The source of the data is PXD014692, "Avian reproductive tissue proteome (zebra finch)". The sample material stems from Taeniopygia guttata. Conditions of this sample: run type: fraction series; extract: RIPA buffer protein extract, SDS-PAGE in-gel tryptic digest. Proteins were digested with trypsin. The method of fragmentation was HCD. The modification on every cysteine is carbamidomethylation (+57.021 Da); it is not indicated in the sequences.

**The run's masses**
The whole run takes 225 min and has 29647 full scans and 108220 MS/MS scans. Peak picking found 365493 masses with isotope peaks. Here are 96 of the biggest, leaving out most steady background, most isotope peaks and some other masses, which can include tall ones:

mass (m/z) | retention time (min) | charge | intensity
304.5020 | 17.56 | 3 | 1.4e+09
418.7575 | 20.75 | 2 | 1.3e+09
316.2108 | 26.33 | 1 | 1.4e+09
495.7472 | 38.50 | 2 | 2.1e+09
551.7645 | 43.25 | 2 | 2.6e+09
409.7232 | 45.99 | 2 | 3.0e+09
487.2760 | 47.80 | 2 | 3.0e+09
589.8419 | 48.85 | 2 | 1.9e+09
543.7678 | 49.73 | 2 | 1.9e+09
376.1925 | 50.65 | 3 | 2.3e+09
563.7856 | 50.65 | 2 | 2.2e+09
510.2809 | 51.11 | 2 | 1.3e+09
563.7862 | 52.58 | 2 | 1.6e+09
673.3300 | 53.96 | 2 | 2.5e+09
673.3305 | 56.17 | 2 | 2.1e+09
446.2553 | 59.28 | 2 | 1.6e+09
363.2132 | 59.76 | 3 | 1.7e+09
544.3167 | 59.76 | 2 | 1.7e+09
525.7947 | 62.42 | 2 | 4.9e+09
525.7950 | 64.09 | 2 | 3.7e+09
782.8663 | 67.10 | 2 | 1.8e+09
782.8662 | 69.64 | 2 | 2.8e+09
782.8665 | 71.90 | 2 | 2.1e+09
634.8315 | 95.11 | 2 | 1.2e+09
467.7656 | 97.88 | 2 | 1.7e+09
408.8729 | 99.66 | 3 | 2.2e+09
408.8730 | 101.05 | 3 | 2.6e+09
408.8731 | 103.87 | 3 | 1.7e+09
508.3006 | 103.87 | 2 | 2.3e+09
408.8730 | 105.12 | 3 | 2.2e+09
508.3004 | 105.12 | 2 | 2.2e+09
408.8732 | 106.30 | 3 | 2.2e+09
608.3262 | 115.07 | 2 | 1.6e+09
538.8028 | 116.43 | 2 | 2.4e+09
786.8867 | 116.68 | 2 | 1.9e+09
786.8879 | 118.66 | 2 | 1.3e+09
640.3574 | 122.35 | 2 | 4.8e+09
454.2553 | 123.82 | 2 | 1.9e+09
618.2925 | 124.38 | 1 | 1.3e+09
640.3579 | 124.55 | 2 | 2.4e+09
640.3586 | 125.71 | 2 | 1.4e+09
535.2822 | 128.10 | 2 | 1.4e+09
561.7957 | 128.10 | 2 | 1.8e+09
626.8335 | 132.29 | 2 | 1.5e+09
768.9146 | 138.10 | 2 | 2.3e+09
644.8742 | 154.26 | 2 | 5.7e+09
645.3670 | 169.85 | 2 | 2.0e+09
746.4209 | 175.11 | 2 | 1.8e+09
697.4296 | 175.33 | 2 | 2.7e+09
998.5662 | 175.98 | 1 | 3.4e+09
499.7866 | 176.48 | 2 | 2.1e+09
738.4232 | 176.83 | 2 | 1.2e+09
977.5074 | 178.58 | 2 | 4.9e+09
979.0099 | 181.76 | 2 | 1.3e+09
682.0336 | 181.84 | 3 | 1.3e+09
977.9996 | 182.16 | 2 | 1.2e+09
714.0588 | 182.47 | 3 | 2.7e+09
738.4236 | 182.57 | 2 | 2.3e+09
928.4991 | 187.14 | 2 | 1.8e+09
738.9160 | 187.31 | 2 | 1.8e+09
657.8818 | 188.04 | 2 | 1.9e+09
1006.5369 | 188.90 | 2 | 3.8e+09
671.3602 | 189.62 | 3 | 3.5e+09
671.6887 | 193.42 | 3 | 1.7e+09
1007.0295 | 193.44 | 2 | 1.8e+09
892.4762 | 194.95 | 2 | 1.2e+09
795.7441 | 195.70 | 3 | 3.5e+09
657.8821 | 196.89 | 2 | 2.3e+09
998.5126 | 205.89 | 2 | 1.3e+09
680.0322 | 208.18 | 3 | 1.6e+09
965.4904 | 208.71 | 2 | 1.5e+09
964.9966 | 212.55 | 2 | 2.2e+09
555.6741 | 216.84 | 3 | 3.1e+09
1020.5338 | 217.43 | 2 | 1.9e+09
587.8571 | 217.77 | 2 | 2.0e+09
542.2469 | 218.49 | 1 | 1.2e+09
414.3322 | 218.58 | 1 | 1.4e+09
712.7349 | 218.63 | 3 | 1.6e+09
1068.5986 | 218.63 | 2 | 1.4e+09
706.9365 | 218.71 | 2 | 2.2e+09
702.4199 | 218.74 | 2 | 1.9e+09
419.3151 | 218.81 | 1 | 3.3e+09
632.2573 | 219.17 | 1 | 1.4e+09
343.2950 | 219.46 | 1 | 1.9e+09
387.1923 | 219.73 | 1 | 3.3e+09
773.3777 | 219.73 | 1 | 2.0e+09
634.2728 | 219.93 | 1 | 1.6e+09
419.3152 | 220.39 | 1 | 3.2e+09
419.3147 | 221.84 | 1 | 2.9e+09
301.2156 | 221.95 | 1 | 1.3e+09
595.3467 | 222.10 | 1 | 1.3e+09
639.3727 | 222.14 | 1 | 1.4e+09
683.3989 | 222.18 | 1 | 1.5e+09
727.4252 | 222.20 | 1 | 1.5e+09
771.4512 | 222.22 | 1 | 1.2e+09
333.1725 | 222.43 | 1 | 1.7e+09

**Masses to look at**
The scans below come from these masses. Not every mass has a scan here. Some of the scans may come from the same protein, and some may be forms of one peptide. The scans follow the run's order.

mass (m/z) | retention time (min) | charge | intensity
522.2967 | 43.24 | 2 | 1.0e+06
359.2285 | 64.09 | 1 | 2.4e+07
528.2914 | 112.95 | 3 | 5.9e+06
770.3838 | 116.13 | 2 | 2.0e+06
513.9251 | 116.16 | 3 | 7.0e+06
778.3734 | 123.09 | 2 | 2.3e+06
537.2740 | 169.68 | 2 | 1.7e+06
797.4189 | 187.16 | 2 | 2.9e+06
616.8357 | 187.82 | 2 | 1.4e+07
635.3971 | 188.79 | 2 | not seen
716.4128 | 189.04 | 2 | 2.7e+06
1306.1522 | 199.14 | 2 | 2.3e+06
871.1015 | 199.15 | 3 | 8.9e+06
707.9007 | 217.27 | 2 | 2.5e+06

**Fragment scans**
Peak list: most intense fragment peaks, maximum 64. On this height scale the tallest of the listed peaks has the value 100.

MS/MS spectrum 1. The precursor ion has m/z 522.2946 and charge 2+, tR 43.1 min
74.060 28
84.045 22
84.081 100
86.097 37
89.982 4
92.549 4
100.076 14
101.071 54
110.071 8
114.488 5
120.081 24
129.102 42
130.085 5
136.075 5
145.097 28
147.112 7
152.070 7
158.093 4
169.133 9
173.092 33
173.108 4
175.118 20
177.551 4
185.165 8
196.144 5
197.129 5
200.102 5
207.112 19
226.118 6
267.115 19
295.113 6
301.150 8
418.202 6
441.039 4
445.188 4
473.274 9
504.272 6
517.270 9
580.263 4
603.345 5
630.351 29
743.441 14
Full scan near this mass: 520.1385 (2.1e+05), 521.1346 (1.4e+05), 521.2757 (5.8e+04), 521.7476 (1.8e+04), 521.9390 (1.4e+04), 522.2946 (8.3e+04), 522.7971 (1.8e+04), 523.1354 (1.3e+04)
ID: TAQIIVNER (0.99)
Protein: EGF-containing fibulin-like extracellular matrix protein 1 (EFEMP1, A0A674HDG6)
Peak assignments: 175.12 = y1; 418.20 = y3; 517.27 = y4; 630.35 = y5; 743.44 = y6; 173.09 = b2; 301.15 = b3; 158.09 = y1-NH3; 74.06 = a1; 145.10 = a2; 84.05 = imm(E-H2O); 86.10 = imm(L/I); 101.07 = imm(Q)

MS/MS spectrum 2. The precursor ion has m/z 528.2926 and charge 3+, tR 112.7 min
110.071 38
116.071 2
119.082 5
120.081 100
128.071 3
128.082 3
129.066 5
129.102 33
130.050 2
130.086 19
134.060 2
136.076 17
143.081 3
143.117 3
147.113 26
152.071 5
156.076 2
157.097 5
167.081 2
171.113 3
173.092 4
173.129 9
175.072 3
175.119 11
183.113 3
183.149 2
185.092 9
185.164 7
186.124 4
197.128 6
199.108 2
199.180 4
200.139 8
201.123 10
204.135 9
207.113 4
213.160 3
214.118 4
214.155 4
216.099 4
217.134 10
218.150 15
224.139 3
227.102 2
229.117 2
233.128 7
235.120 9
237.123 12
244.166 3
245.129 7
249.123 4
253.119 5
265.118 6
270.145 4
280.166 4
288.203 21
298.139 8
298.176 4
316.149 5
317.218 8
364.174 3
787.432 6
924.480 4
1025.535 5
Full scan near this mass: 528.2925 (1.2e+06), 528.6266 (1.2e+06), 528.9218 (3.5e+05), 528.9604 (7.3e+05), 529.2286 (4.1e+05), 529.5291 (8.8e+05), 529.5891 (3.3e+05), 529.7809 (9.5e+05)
ID: FPSLLTHNENLVAK (0.99)
Protein: Ribosomal protein (RPL10A, H0YU35)
Peak assignments: 147.11 = y1; 218.15 = y2; 317.22 = y3; 787.43 = y7; 1025.54 = y9; 245.13 = b2; 129.10 = y1-H2O; 130.09 = y1-NH3; 200.14 = y2-H2O; 201.12 = y2-NH3; 217.13 = a2; 143.12 = internal-VA-CO; 157.10 = internal-PS-CO; 167.08 = internal-PS-H2O; 171.11 = internal-VA; 185.09 = internal-PS; 185.16 = internal-LV-CO; 213.16 = internal-LV; 280.17 = internal-PSL-H2O; 298.18 = internal-PSL; 110.07 = imm(H); 120.08 = imm(F)

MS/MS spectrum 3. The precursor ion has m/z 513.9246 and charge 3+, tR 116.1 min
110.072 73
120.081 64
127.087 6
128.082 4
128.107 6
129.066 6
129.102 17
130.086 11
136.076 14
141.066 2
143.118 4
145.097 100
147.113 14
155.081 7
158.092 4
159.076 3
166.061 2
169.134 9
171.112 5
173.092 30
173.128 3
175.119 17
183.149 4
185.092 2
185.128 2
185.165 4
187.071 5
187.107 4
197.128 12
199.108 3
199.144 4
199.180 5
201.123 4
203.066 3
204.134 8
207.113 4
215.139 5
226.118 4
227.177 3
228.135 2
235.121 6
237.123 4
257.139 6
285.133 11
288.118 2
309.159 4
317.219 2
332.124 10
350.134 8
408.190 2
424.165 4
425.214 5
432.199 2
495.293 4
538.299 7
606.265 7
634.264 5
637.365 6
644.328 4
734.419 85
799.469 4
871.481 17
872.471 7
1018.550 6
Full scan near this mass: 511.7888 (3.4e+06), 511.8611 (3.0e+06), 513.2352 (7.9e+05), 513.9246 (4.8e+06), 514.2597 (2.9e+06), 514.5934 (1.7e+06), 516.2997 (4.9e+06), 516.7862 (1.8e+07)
ID: TADSFFHPVISYR (0.99)
Protein: C-factor-like (LOC100223250, H0Z573)
Peak assignments: 175.12 = y1; 425.21 = y3; 538.30 = y4; 637.37 = y5; 734.42 = y6; 871.48 = y7; 1018.55 = y8; 173.09 = b2; 288.12 = b3; 158.09 = y1-NH3; 408.19 = y3-NH3; 155.08 = b2-H2O; 145.10 = a2; 159.08 = internal-AD-CO; 169.13 = internal-PV-CO; 173.13 = internal-IS-CO; 187.07 = internal-AD; 197.13 = internal-PV; 201.12 = internal-IS; 203.07 = internal-DS; 235.12 = internal-HP; 257.14 = internal-FH-CO; 285.13 = internal-FH; 332.12 = internal-DSF-H2O; 350.13 = internal-DSF; 110.07 = imm(H); 120.08 = imm(F); 136.08 = imm(Y)

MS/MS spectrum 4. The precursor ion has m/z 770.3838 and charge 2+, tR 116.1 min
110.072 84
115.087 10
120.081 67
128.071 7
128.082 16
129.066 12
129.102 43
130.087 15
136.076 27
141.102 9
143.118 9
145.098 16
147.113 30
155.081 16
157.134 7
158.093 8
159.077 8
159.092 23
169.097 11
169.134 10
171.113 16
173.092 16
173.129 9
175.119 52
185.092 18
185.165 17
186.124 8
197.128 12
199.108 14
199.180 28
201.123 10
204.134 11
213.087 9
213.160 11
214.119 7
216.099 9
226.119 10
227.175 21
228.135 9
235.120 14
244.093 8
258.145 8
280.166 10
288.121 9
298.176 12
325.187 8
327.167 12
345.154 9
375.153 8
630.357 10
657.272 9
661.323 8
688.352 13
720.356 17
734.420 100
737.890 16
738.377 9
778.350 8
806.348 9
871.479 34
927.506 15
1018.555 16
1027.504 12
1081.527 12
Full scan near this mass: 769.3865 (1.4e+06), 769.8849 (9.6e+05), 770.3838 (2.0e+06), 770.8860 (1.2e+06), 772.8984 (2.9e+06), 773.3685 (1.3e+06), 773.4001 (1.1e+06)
The same neutral mass as scan 3, at another charge and at about the same time. Shared peaks include scan 3's b2, b3, y1, y6, y7 and y8.
ID: TADSFFHPVISYR (0.99)
Protein: C-factor-like (LOC100223250, H0Z573)
Peak assignments: 175.12 = y1; 734.42 = y6; 871.48 = y7; 1018.56 = y8; 173.09 = b2; 288.12 = b3; 375.15 = b4; 806.35 = b7; 158.09 = y1-NH3; 155.08 = b2-H2O; 145.10 = a2; 778.35 = a7; 169.13 = internal-PV-CO; 173.13 = internal-IS-CO; 185.17 = internal-VI-CO; 197.13 = internal-PV; 201.12 = internal-IS; 213.16 = internal-VI; 235.12 = internal-HP; 110.07 = imm(H); 120.08 = imm(F); 136.08 = imm(Y)

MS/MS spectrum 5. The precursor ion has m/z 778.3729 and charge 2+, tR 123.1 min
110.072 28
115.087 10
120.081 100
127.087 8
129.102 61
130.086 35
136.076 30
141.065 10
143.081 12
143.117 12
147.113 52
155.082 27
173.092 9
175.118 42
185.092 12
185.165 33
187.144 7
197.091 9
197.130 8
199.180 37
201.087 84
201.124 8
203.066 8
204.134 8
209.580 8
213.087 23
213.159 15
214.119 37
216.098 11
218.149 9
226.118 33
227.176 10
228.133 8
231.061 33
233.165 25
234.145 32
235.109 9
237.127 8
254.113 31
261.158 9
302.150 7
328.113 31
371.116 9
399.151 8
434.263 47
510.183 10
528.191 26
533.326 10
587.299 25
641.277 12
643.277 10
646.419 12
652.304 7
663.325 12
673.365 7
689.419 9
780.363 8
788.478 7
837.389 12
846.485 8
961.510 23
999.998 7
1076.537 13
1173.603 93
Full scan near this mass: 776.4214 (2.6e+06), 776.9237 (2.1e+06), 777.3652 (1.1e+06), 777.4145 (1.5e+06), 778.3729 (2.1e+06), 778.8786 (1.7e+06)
ID: [Gln->pyro-Glu]-QAAEPDDAELVSLSK (0.90)
Protein: A-kinase anchoring protein 7 (AKAP7, H0ZN63)
Peak assignments: 147.11 = y1; 234.15 = y2; 434.26 = y4; 533.33 = y5; 646.42 = y6; 846.49 = y8; 961.51 = y9; 1076.54 = y10; 1173.60 = y11; 587.30 = y11(2+); 254.11 = b3; 129.10 = y1-H2O; 130.09 = y1-NH3; 155.08 = a2; 226.12 = a3; 328.11 = internal-PDD; 399.15 = internal-PDDA; 528.19 = internal-PDDAE; 641.28 = internal-PDDAEL

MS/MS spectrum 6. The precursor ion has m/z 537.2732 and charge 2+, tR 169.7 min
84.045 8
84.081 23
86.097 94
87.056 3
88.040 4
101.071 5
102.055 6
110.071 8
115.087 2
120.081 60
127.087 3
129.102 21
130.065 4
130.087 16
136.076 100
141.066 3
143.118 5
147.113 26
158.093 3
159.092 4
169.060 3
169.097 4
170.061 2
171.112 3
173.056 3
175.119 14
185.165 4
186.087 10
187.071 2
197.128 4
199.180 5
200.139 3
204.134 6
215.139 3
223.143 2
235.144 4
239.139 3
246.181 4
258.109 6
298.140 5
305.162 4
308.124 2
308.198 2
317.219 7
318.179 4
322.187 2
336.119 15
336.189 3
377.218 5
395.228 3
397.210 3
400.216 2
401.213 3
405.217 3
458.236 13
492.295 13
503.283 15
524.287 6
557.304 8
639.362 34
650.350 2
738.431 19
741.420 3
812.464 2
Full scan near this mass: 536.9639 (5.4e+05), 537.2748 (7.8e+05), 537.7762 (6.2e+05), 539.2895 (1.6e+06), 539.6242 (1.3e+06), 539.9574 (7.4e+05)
ID: DGYVFGLFR (0.99)
Protein: Histidine-rich glycoprotein (HRG, H0ZJK6)
Peak assignments: 175.12 = y1; 322.19 = y2; 492.30 = y4; 639.36 = y5; 738.43 = y6; 173.06 = b2; 336.12 = b3; 158.09 = y1-NH3; 305.16 = y2-NH3; 88.04 = a1; 308.12 = a3; 143.12 = internal-GL-CO; 171.11 = internal-GL; 318.18 = internal-FGL; 86.10 = imm(L/I); 120.08 = imm(F); 136.08 = imm(Y)

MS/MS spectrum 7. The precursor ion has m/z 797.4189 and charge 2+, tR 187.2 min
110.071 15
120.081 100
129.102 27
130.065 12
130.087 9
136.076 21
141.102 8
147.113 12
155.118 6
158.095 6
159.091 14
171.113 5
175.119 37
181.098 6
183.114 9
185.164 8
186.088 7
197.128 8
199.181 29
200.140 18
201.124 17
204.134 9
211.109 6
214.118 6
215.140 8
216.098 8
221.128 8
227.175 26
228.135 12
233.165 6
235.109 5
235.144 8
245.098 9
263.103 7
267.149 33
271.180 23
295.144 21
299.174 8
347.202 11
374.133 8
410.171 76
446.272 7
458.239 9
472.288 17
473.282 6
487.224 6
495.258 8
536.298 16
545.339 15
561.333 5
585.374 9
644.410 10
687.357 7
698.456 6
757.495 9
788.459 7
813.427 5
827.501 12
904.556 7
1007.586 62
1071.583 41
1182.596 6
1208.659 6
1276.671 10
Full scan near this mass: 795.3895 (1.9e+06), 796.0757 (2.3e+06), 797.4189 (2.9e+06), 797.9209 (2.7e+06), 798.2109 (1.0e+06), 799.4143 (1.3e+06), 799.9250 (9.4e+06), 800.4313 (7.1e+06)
ID: FFDIPM[Oxidation]EILPTVR (0.99)
Protein: Probable glycerol kinase (H0Z9M1)
Peak assignments: 175.12 = y1; 472.29 = y4; 585.37 = y5; 698.46 = y6; 827.50 = y7; 1071.58 = y9; 536.30 = y9(2+); 295.14 = b2; 410.17 = b3; 158.10 = y1-NH3; 1007.59 = y9-CH4SO; 267.15 = a2; 487.22 = internal-IPM[Oxidation]E; 120.08 = imm(F)

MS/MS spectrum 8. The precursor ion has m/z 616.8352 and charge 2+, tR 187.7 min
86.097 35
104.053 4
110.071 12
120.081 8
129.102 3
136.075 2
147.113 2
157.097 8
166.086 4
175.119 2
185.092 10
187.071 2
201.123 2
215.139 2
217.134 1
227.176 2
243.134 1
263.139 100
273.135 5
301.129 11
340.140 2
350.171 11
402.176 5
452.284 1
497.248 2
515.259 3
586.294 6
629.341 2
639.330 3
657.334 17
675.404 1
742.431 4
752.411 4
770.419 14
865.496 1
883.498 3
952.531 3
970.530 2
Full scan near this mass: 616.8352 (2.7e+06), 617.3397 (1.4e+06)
ID: HYTIAALLSPF (0.99)
Protein: Transthyretin (B5G260)
Peak assignments: 166.09 = y1; 263.14 = y2; 350.17 = y3; 301.13 = b2; 402.18 = b3; 515.26 = b4; 586.29 = b5; 657.33 = b6; 770.42 = b7; 883.50 = b8; 970.53 = b9; 497.25 = b4-H2O; 639.33 = b6-H2O; 752.41 = b7-H2O; 865.50 = b8-H2O; 952.53 = b9-H2O; 273.14 = a2; 629.34 = a6; 157.10 = internal-SP-CO; 185.09 = internal-SP; 201.12 = internal-LS; 215.14 = internal-TI; 227.18 = internal-LL; 86.10 = imm(L/I); 110.07 = imm(H); 120.08 = imm(F); 136.08 = imm(Y)

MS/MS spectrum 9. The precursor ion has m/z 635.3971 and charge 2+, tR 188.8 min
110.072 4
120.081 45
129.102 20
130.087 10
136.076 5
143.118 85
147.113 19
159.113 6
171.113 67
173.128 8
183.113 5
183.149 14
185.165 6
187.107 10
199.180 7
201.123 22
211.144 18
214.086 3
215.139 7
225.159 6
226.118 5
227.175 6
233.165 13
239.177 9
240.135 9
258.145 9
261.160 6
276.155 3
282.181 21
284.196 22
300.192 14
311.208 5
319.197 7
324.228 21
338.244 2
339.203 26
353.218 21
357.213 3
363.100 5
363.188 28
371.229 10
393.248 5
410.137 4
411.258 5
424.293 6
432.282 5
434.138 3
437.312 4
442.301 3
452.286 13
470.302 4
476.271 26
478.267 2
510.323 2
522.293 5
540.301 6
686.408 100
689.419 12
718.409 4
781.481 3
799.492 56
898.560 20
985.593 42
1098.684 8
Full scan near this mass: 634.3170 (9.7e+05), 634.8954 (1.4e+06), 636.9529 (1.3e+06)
ID: GLLSVLPILSEK selected as M+1 (0.99)
Protein: C-factor-like (LOC100223250, H0Z573)
Peak assignments: 147.11 = y1; 276.16 = y2; 363.19 = y3; 476.27 = y4; 686.41 = y6; 799.49 = y7; 898.56 = y8; 985.59 = y9; 1098.68 = y10; 171.11 = b2; 284.20 = b3; 371.23 = b4; 470.30 = b5; 129.10 = y1-H2O; 130.09 = y1-NH3; 258.15 = y2-H2O; 781.48 = y7-H2O; 353.22 = b4-H2O; 452.29 = b5-H2O; 143.12 = a2; 442.30 = a5; 159.11 = internal-SV-CO; 173.13 = internal-LS-CO; 183.11 = internal-LS-H2O; 183.15 = internal-LP-CO; 187.11 = internal-SV; 199.18 = internal-LL-CO; 201.12 = internal-LS; 211.14 = internal-LP; 227.18 = internal-LL; 282.18 = internal-LSV-H2O; 300.19 = internal-LSV; 324.23 = internal-LPI; 411.26 = internal-PILS; 437.31 = internal-LPIL; 540.30 = internal-PILSE

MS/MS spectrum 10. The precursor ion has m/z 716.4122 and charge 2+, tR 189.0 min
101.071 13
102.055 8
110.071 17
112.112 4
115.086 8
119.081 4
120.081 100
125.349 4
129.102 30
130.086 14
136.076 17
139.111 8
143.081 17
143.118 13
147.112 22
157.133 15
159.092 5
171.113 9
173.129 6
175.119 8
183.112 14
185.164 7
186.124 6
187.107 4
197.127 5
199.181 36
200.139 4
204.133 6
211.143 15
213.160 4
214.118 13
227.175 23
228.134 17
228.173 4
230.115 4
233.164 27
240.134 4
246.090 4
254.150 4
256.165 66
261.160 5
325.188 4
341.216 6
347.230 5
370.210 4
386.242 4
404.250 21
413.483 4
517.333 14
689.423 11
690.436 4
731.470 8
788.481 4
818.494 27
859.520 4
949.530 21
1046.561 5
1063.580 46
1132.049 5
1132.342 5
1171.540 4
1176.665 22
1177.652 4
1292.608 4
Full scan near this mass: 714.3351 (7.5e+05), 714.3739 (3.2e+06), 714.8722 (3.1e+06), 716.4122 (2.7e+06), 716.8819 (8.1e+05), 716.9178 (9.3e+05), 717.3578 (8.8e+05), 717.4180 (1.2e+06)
ID: AAIINMSTILGSIK (0.99)
Protein: C-factor-like (LOC100223250, H0Z573)
Peak assignments: 147.11 = y1; 347.23 = y3; 404.25 = y4; 517.33 = y5; 731.47 = y7; 818.49 = y8; 949.53 = y9; 1063.58 = y10; 1176.67 = y11; 143.08 = b2; 256.17 = b3; 129.10 = y1-H2O; 130.09 = y1-NH3; 386.24 = y4-H2O; 1046.56 = y10-NH3; 115.09 = a2; 228.17 = a3; 341.22 = internal-IIN

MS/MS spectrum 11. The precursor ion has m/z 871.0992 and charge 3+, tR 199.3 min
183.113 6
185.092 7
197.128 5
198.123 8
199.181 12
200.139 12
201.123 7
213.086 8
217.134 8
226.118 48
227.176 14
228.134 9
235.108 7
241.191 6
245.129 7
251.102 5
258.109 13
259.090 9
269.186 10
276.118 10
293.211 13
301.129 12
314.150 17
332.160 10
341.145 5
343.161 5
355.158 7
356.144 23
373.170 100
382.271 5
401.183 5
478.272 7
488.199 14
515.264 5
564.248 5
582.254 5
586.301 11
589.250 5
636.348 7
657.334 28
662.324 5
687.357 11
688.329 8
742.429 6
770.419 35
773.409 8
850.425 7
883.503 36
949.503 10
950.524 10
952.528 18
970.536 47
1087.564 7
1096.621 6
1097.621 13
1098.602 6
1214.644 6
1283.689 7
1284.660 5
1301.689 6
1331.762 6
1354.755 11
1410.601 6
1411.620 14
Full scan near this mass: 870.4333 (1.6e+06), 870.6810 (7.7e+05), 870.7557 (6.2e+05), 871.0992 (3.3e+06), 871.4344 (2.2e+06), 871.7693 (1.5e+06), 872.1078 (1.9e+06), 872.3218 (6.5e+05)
Relative to scan 8, the neutral mass is about 1378.62 Da heavier. Shared peaks include scan 8's b2, b4, b5, b6, b7, b8 and b9.
ID: HYTIAALLSPFSYSTTAVVTDPQE (0.99)
Protein: Transthyretin (B5G260)
Peak assignments: 276.12 = y2; 373.17 = y3; 488.20 = y4; 589.25 = y5; 301.13 = b2; 515.26 = b4; 586.30 = b5; 657.33 = b6; 770.42 = b7; 883.50 = b8; 970.54 = b9; 1214.64 = b11; 1301.69 = b12; 258.11 = y2-H2O; 259.09 = y2-NH3; 355.16 = y3-H2O; 356.14 = y3-NH3; 952.53 = b9-H2O; 1283.69 = b12-H2O; 742.43 = a7; 183.11 = internal-LS-H2O; 185.09 = internal-SP; 198.12 = internal-PQ-CO; 199.18 = internal-LL-CO; 201.12 = internal-LS; 213.09 = internal-DP; 217.13 = internal-PF-CO; 226.12 = internal-PQ; 227.18 = internal-LL; 235.11 = internal-FS; 245.13 = internal-PF; 251.10 = internal-SY; 314.15 = internal-SPF-H2O; 332.16 = internal-SPF; 341.15 = internal-DPQ; 582.25 = internal-PFSYS

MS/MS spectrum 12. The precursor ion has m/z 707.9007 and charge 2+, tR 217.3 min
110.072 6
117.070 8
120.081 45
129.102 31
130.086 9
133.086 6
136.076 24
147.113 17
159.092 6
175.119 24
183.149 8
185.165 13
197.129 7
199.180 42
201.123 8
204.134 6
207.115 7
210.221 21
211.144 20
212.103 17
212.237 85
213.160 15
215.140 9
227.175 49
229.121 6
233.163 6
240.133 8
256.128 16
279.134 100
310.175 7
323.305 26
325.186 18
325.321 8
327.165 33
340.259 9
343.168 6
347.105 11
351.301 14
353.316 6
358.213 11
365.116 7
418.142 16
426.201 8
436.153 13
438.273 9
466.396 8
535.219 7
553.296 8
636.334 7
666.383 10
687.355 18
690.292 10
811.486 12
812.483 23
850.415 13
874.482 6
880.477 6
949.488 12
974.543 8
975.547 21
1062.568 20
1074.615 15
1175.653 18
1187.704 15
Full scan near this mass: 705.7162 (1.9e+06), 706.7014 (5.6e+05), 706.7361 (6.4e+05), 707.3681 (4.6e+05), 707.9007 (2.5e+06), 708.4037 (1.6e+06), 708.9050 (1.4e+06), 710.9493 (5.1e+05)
ID: LDLPNILPLFPY (0.99)
Protein: Histidine-rich glycoprotein (HRG, H0ZJK6)
Peak assignments: 279.13 = y2; 426.20 = y3; 636.33 = y5; 229.12 = b2; 553.30 = b5; 666.38 = b6; 201.12 = a2; 325.19 = internal-LPN; 358.21 = internal-PLF; 438.27 = internal-LPNI; 120.08 = imm(F); 136.08 = imm(Y)

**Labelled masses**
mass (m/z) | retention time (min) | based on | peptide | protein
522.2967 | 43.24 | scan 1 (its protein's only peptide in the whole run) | TAQIIVNER | EFEMP1 (rests on one peptide)
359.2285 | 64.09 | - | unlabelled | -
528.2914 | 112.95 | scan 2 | FPSLLTHNENLVAK | RPL10A
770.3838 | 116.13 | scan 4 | TADSFFHPVISYR | C-factor-like (H0Z573)
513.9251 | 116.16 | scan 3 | TADSFFHPVISYR | C-factor-like (H0Z573)
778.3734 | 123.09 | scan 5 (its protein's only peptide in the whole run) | [Gln->pyro-Glu]-QAAEPDDAELVSLSK | AKAP7 (rests on one peptide)
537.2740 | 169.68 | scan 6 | DGYVFGLFR | HRG
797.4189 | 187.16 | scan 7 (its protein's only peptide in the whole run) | FFDIPM[Oxidation]EILPTVR | Probable glycerol kinase (H0Z9M1) (rests on one peptide)
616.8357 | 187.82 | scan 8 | HYTIAALLSPF | Transthyretin (B5G260)
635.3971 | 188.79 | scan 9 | GLLSVLPILSEK selected as M+1 | C-factor-like (H0Z573)
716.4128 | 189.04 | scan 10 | AAIINMSTILGSIK | C-factor-like (H0Z573)
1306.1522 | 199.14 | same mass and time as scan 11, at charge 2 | HYTIAALLSPFSYSTTAVVTDPQE | Transthyretin (B5G260)
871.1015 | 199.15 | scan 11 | HYTIAALLSPFSYSTTAVVTDPQE | Transthyretin (B5G260)
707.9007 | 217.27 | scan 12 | LDLPNILPLFPY | HRG

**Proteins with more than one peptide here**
- Scans 3, 4, 9 and 10: 3 peptides of C-factor-like (LOC100223250, H0Z573). These scans cover residues 151-164, 166-178 and 229-240 of its 255 residues.
- Scans 6 and 12: 2 peptides of Histidine-rich glycoprotein (HRG, H0ZJK6). These scans cover residues 49-57 and 606-617 of its 626 residues.
- Scans 8 and 11: 2 peptides of Transthyretin (B5G260). These scans cover residues 127-150 of its 150 residues.